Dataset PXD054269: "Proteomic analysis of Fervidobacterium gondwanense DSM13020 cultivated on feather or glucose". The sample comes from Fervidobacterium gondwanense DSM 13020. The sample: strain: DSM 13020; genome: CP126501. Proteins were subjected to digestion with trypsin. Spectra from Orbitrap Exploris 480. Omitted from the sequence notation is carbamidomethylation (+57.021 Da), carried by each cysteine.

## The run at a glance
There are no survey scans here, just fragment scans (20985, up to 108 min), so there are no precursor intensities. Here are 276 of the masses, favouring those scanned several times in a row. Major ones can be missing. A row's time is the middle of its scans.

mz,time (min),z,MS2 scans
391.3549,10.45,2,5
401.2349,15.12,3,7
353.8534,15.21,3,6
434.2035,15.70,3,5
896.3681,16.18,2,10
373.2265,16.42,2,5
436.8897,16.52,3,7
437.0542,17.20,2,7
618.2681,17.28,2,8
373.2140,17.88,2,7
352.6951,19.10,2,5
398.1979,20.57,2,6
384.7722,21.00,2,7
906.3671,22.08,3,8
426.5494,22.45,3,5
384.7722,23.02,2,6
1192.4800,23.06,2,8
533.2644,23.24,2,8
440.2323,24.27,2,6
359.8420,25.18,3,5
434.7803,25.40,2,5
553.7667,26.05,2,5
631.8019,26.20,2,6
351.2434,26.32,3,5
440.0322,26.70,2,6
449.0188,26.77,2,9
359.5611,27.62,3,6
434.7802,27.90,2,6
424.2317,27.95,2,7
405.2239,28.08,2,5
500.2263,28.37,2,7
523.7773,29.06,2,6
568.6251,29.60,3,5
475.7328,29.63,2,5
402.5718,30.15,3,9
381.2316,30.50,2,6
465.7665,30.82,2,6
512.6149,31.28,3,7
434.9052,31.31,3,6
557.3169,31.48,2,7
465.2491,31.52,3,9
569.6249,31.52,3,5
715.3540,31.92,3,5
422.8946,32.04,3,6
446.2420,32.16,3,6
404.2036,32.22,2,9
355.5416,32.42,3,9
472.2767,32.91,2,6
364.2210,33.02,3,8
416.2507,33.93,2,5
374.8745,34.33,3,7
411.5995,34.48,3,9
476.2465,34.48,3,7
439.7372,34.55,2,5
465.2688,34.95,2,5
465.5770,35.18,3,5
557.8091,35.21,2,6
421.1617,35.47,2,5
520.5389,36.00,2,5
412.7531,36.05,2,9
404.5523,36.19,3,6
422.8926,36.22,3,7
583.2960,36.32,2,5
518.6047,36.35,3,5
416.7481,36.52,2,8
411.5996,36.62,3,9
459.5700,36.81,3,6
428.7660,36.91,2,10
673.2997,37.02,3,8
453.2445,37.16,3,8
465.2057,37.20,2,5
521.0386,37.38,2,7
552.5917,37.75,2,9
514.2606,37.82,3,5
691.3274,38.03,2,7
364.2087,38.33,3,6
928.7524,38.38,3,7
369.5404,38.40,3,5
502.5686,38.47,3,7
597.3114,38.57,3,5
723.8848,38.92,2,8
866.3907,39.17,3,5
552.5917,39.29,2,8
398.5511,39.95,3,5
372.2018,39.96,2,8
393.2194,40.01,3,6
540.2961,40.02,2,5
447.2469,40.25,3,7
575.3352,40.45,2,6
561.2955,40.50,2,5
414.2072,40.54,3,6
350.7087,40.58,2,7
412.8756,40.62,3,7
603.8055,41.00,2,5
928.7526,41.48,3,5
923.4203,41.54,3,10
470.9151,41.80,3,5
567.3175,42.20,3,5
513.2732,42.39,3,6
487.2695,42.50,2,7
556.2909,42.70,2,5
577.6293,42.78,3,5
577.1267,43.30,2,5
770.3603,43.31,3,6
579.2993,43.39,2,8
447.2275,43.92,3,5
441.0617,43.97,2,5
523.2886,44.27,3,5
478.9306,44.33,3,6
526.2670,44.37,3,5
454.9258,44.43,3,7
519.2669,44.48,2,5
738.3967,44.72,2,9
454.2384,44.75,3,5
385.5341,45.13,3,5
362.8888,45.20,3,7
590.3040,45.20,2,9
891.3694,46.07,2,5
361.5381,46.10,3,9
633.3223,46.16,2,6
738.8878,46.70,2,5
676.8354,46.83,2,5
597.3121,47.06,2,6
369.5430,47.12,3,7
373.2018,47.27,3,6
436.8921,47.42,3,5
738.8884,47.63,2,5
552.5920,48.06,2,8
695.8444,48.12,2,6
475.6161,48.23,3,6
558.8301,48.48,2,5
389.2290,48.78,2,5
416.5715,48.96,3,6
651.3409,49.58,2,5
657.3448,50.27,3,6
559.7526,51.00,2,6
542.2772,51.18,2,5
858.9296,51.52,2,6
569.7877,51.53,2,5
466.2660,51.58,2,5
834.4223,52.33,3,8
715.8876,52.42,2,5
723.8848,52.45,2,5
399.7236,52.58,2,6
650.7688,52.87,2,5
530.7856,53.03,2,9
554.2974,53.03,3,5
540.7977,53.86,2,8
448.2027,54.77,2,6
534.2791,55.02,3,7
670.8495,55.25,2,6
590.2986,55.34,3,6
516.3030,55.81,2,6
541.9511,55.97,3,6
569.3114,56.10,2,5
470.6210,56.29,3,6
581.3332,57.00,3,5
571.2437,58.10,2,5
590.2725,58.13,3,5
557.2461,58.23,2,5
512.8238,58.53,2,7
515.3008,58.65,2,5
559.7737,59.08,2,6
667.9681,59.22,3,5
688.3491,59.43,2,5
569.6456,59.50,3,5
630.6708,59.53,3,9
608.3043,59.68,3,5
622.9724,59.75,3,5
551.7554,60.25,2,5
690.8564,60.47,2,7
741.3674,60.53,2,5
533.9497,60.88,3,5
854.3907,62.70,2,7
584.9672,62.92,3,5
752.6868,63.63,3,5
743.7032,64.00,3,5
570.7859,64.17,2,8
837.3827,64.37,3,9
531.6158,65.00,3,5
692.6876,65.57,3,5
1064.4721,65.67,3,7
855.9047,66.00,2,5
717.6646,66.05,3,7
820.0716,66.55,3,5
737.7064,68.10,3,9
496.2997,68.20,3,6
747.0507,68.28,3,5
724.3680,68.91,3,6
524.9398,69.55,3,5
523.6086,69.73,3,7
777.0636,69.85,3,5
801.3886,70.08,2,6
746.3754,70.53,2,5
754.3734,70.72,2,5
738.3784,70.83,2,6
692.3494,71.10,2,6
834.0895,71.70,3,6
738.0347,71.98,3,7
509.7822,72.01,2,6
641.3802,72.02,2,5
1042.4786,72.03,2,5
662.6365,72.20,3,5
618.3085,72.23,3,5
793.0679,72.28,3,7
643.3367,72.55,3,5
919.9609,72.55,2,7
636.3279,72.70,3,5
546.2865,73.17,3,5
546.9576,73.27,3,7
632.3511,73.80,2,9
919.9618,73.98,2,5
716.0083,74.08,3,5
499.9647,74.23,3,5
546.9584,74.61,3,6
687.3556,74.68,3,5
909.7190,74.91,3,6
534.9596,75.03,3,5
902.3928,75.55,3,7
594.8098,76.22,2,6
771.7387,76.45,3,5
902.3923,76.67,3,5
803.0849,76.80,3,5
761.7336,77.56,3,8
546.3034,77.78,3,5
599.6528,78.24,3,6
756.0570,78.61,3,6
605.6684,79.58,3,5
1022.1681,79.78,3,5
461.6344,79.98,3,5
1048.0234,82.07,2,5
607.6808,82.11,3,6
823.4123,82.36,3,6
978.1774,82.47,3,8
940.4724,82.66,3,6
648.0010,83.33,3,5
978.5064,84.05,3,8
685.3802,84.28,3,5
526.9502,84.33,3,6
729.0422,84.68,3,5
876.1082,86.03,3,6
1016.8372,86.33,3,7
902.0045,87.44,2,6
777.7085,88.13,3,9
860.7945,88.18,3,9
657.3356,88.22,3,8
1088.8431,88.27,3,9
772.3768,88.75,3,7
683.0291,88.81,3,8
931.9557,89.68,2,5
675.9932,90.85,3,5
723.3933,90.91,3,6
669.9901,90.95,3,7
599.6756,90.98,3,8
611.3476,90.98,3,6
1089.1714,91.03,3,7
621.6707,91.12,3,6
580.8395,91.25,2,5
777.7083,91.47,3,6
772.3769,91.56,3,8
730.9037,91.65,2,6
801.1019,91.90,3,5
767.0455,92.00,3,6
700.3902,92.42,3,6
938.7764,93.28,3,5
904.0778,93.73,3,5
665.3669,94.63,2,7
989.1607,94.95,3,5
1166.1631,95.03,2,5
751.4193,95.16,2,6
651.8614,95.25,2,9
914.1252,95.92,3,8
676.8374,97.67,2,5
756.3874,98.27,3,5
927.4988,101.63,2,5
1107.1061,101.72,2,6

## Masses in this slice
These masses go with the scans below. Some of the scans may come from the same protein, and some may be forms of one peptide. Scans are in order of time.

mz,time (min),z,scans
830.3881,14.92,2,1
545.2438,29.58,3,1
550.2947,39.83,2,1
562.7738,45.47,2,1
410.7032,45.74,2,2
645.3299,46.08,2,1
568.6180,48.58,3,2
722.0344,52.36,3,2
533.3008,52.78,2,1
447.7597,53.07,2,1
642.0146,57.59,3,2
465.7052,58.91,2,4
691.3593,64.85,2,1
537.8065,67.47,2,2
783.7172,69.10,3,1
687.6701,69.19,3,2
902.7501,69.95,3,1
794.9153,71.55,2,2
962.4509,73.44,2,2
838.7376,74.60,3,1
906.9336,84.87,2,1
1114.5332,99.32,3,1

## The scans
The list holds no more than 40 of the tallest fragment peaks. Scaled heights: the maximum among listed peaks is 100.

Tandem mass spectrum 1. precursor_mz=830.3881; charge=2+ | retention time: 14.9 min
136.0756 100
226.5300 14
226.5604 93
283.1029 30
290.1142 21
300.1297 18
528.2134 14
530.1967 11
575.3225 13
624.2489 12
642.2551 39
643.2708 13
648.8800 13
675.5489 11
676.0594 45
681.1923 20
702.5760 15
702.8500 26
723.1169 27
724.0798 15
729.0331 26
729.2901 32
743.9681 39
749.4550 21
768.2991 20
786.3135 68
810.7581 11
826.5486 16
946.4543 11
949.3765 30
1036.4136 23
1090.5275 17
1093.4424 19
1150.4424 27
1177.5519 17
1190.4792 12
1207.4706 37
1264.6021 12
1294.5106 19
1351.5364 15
Possible identities:
1. (-17.03)-QGNLSSSGNQEGSQKR | 0.90
Fragment ions: 283.10 [b3]; 575.32 [y5]; 946.45 [y8]; 1090.53 [y10]; 1177.55 [y11]; 1264.60 [y12]

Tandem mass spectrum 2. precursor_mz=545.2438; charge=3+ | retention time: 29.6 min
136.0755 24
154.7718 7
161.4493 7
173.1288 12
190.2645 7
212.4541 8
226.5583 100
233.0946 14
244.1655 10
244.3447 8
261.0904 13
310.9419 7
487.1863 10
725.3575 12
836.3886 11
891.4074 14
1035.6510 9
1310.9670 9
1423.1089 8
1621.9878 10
Possible identities:
1. MEIDYEQTQDHPK | 0.90
From: Putative redox protein (SAMN02745226_00980, A0A1M7SK53)
Fragment ions: 136.08 [immonium Y]; 233.09 [a2]; 244.17 [y2]; 261.09 [b2]; 725.36 [y6]; 836.39 [y7-NH3]

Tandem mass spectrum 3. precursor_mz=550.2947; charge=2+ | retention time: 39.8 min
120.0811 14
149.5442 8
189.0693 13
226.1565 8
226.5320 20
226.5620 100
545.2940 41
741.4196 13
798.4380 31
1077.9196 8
Possible identities:
1. MGIGPVPATEK | 0.90
From: Acetyl-CoA acetyltransferase (SAMN02745226_00530, A0A1M7S5C8)
Fragment ions: 189.07 [b2]; 545.29 [y5]; 741.42 [y7]; 798.44 [y8]

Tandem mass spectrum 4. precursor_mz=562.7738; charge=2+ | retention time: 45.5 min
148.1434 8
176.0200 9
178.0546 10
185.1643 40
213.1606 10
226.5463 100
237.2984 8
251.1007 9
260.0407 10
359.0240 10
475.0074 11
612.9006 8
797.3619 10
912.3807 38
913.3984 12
Possible identities:
1. VIDQMESFR | 0.70
From: Putative redox protein (SAMN02745226_00980, A0A1M7SK53), if the peptide is right
Fragment ions: 185.16 [a2]; 213.16 [b2]; 797.36 [y6]; 912.38 [y7]

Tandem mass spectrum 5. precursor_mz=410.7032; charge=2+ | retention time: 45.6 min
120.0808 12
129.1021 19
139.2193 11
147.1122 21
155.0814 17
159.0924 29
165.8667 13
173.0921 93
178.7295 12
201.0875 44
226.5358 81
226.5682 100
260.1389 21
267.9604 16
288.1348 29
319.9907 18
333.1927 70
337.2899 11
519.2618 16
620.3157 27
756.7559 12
Possible identities: unidentified

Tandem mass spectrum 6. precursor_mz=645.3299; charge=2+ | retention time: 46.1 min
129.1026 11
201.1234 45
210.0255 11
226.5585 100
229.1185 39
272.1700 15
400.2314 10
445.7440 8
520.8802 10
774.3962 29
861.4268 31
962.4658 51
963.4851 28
Possible identities:
1. DIVTSCTLQPR | 0.99
From: Iron-hydrogenase subunit alpha (SAMN02745226_00748, A0A1M7SCP9)
Fragment ions: 201.12 [a2]; 229.12 [b2]; 272.17 [y2]; 400.23 [y3]; 774.40 [y6]; 861.43 [y7]; 962.47 [y8]

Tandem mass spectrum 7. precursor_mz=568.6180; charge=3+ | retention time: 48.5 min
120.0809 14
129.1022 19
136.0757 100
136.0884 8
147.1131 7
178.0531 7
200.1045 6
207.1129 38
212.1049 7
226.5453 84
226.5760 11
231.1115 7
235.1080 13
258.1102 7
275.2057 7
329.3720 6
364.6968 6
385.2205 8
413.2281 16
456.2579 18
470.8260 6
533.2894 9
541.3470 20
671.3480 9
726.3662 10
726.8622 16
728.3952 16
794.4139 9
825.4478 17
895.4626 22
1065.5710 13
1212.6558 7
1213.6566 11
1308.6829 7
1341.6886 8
Possible identities:
1. YAQEFGLTTNRFEK | 0.99
From: Iron-hydrogenase subunit alpha (SAMN02745226_00748, A0A1M7SCP9)
Fragment ions: 120.08 [immonium F]; 129.10 [y1-H2O]; 136.08 [immonium Y]; 147.11 [y1]; 200.10 [int. AQ]; 207.11 [a2]; 235.11 [b2]; 258.11 [int. QE]; 533.29 [y9^2]; 671.35 [y11^2]; 726.37 [y12-H2O^2]; 726.86 [y12-NH3^2]; 794.41 [y6]; 895.46 [y7]; 1065.57 [y9]; 1212.66 [y10]; 1213.66 [y10+i]; 1341.69 [y11]

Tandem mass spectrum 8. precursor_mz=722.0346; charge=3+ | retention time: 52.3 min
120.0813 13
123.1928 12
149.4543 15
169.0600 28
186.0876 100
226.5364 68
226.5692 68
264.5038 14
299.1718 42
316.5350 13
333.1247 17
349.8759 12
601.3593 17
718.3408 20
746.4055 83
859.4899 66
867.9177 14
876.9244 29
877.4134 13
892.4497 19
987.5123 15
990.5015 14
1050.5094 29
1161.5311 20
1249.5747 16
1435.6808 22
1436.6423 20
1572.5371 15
Possible identities:
1. GQLIAFVGEAQGTGTSQDKEK | 0.90
From: Uncharacterized protein (SAMN02745226_00564, A0A1M7S6S6)
Fragment ions: 120.08 [immonium F]; 169.06 [b2-NH3]; 186.09 [b2]; 299.17 [b3]; 718.34 [y14^2]; 867.92 [y17-H2O^2]; 876.92 [y17^2]; 892.45 [y8]; 1050.51 [y10]; 1161.53 [y11-NH3]; 1435.68 [y14]

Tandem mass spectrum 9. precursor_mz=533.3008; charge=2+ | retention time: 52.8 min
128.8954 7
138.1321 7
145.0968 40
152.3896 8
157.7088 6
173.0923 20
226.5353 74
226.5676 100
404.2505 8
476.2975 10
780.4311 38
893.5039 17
Possible identities:
1. TAIGTFAGSLK | 0.90
From: Acetyl-CoA acetyltransferase (SAMN02745226_00530, A0A1M7S5C8)
Fragment ions: 145.10 [a2]; 173.09 [b2]; 404.25 [y4]; 780.43 [y8]; 893.50 [y9]

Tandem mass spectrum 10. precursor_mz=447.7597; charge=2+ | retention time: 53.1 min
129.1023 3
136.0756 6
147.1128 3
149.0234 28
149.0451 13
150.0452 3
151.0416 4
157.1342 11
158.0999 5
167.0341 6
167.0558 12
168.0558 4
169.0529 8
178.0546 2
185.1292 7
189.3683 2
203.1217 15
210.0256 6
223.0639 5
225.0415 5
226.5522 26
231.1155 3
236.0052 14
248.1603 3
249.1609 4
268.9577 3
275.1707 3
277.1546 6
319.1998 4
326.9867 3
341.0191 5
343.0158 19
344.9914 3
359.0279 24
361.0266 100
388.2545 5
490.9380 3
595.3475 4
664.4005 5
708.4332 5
Possible identities:
1. MVYILGAK | 0.60
From: Acetyl-CoA acetyltransferase (SAMN02745226_00530, A0A1M7S5C8), if the peptide is right
Fragment ions: 129.10 [y1-H2O]; 136.08 [immonium Y]; 147.11 [y1]; 203.12 [a2]; 231.12 [b2]; 275.17 [y3]; 388.25 [y4]; 664.40 [y6]

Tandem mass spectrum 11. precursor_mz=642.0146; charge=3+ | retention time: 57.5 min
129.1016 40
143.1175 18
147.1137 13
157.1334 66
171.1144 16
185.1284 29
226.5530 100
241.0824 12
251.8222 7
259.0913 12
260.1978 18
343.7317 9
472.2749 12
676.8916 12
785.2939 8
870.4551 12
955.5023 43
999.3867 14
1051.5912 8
Possible identities:
1. AIEEEVGIKPGEVTPDLK | 0.90
From: Iron-hydrogenase subunit gamma (SAMN02745226_00746, A0A1M7SCL6)
Fragment ions: 129.10 [y1-H2O]; 143.12 [int. GI-CO]; 147.11 [y1]; 157.13 [a2]; 171.11 [int. GI]; 185.13 [b2]; 241.08 [int. EE-H2O]; 259.09 [int. EE]; 260.20 [y2]; 472.27 [y4]; 676.89 [y13^2]; 870.46 [y16^2]; 955.50 [y9]

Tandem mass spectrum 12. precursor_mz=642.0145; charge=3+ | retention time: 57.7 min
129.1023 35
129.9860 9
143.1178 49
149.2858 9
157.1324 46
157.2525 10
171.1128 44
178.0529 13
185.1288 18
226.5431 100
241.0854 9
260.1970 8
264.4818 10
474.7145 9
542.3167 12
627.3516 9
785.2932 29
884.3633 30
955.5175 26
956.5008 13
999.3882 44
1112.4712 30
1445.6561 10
Same precursor as scan 11 and at about the same time. Shared peaks include scan 11's b2, y2 and y9.
Possible identities:
1. AIEEEVGIKPGEVTPDLK | 0.90
From: Iron-hydrogenase subunit gamma (SAMN02745226_00746, A0A1M7SCL6)
Fragment ions: 129.10 [y1-H2O]; 157.13 [a2]; 185.13 [b2]; 260.20 [y2]; 542.32 [y10^2]; 627.35 [y12^2]; 955.52 [y9]

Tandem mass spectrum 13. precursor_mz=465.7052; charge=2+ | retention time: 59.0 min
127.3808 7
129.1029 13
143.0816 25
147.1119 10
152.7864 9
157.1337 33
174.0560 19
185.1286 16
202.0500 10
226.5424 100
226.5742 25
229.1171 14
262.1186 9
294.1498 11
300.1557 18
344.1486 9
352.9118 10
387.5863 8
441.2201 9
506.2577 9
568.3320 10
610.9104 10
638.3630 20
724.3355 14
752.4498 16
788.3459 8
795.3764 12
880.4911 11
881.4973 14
Possible identities: unassigned

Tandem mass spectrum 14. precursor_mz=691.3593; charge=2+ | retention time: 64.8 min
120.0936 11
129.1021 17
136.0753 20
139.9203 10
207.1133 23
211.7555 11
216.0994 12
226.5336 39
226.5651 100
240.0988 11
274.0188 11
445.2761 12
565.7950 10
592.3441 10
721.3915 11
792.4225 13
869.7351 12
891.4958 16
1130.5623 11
Possible identities:
1. AYQQVAEFLNAK | 0.90
From: Uncharacterized protein (SAMN02745226_00564, A0A1M7S6S6)
Fragment ions: 129.10 [y1-H2O]; 136.08 [immonium Y]; 207.11 [a2]; 445.28 [y4]; 565.80 [y10-NH3^2]; 592.34 [y5]; 721.39 [y6]; 792.42 [y7]; 891.50 [y8]

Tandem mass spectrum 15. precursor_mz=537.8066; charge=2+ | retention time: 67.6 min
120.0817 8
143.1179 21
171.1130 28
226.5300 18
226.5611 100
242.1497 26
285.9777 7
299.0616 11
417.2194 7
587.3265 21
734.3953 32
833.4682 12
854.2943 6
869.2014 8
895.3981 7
Possible identities:
1. GLAVFGLGNAR | 0.99
From: Iron-hydrogenase subunit alpha (SAMN02745226_00748, A0A1M7SCP9)
Fragment ions: 120.08 [immonium F]; 143.12 [a2]; 171.11 [b2]; 242.15 [b3]; 417.22 [y4]; 587.33 [y6]; 734.40 [y7]; 833.47 [y8]

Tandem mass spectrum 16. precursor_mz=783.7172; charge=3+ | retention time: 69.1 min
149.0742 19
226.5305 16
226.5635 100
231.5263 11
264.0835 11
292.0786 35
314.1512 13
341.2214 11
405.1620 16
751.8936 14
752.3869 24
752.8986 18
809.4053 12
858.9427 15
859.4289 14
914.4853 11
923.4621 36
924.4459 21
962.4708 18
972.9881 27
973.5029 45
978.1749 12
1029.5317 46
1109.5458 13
Possible identities:
1. MCLVEVDGRDIVTSCTLQPR | 0.90
From: Iron-hydrogenase subunit alpha (SAMN02745226_00748, A0A1M7SCP9)
Fragment ions: 264.08 [a2]; 292.08 [b2]; 405.16 [b3]; 751.89 [y13^2]; 809.41 [y14^2]; 858.94 [y15^2]; 923.46 [y16^2]; 962.47 [y8]; 972.99 [y17^2]; 1029.53 [y18^2]; 1109.55 [y19^2]

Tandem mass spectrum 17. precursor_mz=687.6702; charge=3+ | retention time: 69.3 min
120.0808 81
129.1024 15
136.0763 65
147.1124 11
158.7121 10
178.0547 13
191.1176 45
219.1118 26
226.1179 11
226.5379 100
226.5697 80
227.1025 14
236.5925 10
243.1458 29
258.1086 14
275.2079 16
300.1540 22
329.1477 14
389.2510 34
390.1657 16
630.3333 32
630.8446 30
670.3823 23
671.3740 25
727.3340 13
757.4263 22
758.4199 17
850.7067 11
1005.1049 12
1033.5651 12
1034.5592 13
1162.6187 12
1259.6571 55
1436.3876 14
Possible identities:
1. FAEQYYPEYISHLSSVK | 0.90
From: Iron-hydrogenase subunit alpha (SAMN02745226_00748, A0A1M7SCP9)
Fragment ions: 120.08 [immonium F]; 129.10 [y1-H2O]; 136.08 [immonium Y]; 147.11 [y1]; 191.12 [a2]; 219.11 [b2]; 227.10 [int. PE]; 258.11 [int. EQ]; 390.17 [int. YPE]; 630.33 [y11^2]; 670.38 [y6]; 727.33 [int. PEYISH]; 757.43 [y7]; 1033.57 [y9]; 1034.56 [y9+i]; 1162.62 [y10]; 1259.66 [y11]

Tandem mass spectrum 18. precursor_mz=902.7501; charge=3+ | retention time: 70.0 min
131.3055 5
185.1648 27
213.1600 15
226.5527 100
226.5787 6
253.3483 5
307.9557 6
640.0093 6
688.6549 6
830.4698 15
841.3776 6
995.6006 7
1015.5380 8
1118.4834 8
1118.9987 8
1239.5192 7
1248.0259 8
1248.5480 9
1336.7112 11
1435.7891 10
Possible identities:
1. LVEEFDISRQEQDEFAYNSQMK | 0.60
From: Acetyl-CoA acetyltransferase (SAMN02745226_00530, A0A1M7S5C8), if the peptide is right
Fragment ions: 185.16 [a2]; 213.16 [b2]; 841.38 [y7]; 1118.48 [y18^2]

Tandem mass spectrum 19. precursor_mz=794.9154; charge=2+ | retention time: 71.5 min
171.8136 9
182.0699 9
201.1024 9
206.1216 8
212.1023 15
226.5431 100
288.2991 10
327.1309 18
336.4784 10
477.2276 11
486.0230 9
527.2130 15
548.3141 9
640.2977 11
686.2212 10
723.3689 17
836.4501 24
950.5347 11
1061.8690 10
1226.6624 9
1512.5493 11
Possible identities:
1. IPNDAEIIFVDQSK | 0.90
From: Uncharacterized protein (SAMN02745226_00564, A0A1M7S6S6)
Fragment ions: 477.23 [y4]; 640.30 [b6]; 723.37 [y6]; 836.45 [y7]

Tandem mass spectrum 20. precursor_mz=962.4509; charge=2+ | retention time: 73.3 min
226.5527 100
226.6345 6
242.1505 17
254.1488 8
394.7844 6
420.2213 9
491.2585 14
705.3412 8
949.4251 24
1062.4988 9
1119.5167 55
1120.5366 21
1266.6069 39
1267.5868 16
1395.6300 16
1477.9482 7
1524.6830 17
Possible identities:
1. ASLQEEFGLEDDVATSGR | 0.99
From: Iron-hydrogenase subunit alpha (SAMN02745226_00748, A0A1M7SCP9)
Fragment ions: 242.15 [int. LQ]; 254.15 [b3-H2O]; 420.22 [y4]; 491.26 [y5]; 705.34 [y7]; 949.43 [y9]; 1062.50 [y10]; 1119.52 [y11]; 1266.61 [y12]; 1395.63 [y13]; 1524.68 [y14]

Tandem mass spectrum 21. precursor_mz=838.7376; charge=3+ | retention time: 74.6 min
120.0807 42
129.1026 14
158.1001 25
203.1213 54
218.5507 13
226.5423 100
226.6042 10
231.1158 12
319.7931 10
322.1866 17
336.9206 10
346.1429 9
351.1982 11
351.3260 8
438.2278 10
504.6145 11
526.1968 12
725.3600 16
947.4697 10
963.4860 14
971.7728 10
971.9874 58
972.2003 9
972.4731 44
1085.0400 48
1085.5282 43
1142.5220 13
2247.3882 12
Possible identities:
1. MVDPEPFDRPYGLSSQSGLSFGK | 0.60
From: Iron-hydrogenase subunit alpha (SAMN02745226_00748, A0A1M7SCP9), if the peptide is right
Fragment ions: 120.08 [immonium F]; 129.10 [y1-H2O]; 203.12 [a2]; 231.12 [b2]; 346.14 [b3]; 351.20 [y3]; 438.23 [y4]; 963.49 [y18-NH3^2]; 971.99 [y18^2]; 1085.04 [y20^2]

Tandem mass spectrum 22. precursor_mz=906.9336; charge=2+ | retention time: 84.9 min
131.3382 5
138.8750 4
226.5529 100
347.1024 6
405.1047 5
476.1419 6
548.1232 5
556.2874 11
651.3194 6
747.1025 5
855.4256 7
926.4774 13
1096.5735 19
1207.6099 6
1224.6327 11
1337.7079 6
Possible identities:
1. ACDEIQGIAAIDFAYR | 0.90
From: Iron-hydrogenase subunit alpha (SAMN02745226_00748, A0A1M7SCP9)
Fragment ions: 347.10 [b3]; 405.10 [int. CDE]; 476.14 [b4]; 556.29 [y4]; 855.43 [y7]; 926.48 [y8]; 1096.57 [y10]; 1207.61 [y11-NH3]; 1224.63 [y11]; 1337.71 [y12]

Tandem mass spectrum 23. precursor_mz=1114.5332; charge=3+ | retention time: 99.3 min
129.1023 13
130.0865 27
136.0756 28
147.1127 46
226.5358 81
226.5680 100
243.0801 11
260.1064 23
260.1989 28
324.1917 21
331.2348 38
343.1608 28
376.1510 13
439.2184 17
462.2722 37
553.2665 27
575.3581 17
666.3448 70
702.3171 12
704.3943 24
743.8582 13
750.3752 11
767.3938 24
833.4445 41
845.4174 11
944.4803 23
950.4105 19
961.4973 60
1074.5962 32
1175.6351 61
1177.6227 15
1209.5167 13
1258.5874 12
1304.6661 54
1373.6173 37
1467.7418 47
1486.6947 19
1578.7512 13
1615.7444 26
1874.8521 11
Possible identities:
1. (-17.03)-QVLDNLTM(+15.99)EKSDLEMQYETLQEELMALK | 0.99
Fragment ions: 129.10 [y1-H2O]; 130.09 [y1-NH3]; 136.08 [immonium Y]; 147.11 [y1]; 260.11 [int. MQ]; 260.20 [y2]; 324.19 [b3]; 331.23 [y3]; 343.16 [int. LDN]; 439.22 [b4]; 462.27 [y4]; 553.27 [b5]; 575.36 [y5]; 666.34 [b6]; 704.39 [y6]; 743.86 [b13^2]; 750.38 [b7-NH3]; 767.39 [b7]; 833.44 [y7]; 944.48 [y8-NH3]; 961.50 [y8]; 1074.60 [y9]; 1175.64 [y10]; 1258.59 [b11]; 1304.67 [y11]; 1373.62 [b12]; 1467.74 [y12]; 1486.69 [b13]; 1578.75 [y13-NH3]; 1615.74 [b14]; 1874.85 [b16]

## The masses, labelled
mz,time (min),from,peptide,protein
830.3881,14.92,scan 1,(-17.03)-QGNLSSSGNQEGSQKR,-
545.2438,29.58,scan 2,MEIDYEQTQDHPK,Putative redox protein (A0A1M7SK53)
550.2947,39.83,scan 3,MGIGPVPATEK,Acetyl-CoA acetyltransferase (A0A1M7S5C8)
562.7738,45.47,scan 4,VIDQMESFR (uncertain),"Putative redox protein (A0A1M7SK53), if the peptide is right"
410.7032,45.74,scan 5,unknown,-
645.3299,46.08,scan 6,DIVTSCTLQPR,Iron-hydrogenase subunit alpha (A0A1M7SCP9)
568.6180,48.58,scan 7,YAQEFGLTTNRFEK,Iron-hydrogenase subunit alpha (A0A1M7SCP9)
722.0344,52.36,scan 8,GQLIAFVGEAQGTGTSQDKEK,Uncharacterized protein (A0A1M7S6S6)
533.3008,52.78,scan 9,TAIGTFAGSLK,Acetyl-CoA acetyltransferase (A0A1M7S5C8)
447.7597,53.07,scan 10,MVYILGAK (uncertain),"Acetyl-CoA acetyltransferase (A0A1M7S5C8), if the peptide is right"
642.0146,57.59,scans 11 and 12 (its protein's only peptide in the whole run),AIEEEVGIKPGEVTPDLK,Iron-hydrogenase subunit gamma (A0A1M7SCL6) (rests on one peptide)
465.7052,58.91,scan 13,unknown,-
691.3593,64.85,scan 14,AYQQVAEFLNAK,Uncharacterized protein (A0A1M7S6S6)
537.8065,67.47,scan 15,GLAVFGLGNAR,Iron-hydrogenase subunit alpha (A0A1M7SCP9)
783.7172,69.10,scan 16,MCLVEVDGRDIVTSCTLQPR,Iron-hydrogenase subunit alpha (A0A1M7SCP9)
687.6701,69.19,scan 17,FAEQYYPEYISHLSSVK,Iron-hydrogenase subunit alpha (A0A1M7SCP9)
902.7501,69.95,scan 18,LVEEFDISRQEQDEFAYNSQMK (uncertain),"Acetyl-CoA acetyltransferase (A0A1M7S5C8), if the peptide is right"
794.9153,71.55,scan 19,IPNDAEIIFVDQSK,Uncharacterized protein (A0A1M7S6S6)
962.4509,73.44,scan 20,ASLQEEFGLEDDVATSGR,Iron-hydrogenase subunit alpha (A0A1M7SCP9)
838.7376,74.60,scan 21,MVDPEPFDRPYGLSSQSGLSFGK (uncertain),"Iron-hydrogenase subunit alpha (A0A1M7SCP9), if the peptide is right"
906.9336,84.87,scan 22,ACDEIQGIAAIDFAYR,Iron-hydrogenase subunit alpha (A0A1M7SCP9)
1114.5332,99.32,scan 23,(-17.03)-QVLDNLTM(+15.99)EKSDLEMQYETLQEELMALK,-

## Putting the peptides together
- Scans 3 and 9: 2 peptides of Acetyl-CoA acetyltransferase (SAMN02745226_00530, A0A1M7S5C8). These scans cover residues 10-20 and 287-297 of its 400 residues. Scans 10 and 18 may belong here too.
- Scans 6, 7, 15, 16, 17, 20 and 22: 7 peptides of Iron-hydrogenase subunit alpha (SAMN02745226_00748, A0A1M7SCP9). These scans cover residues 47-66, 111-124, 153-168, 231-248, 302-318 and 456-466 of its 668 residues. Scan 21 may belong here too.
- Scans 8, 14 and 19: 3 peptides of Uncharacterized protein (SAMN02745226_00564, A0A1M7S6S6). These scans cover residues 43-56, 67-87 and 92-103 of its 221 residues.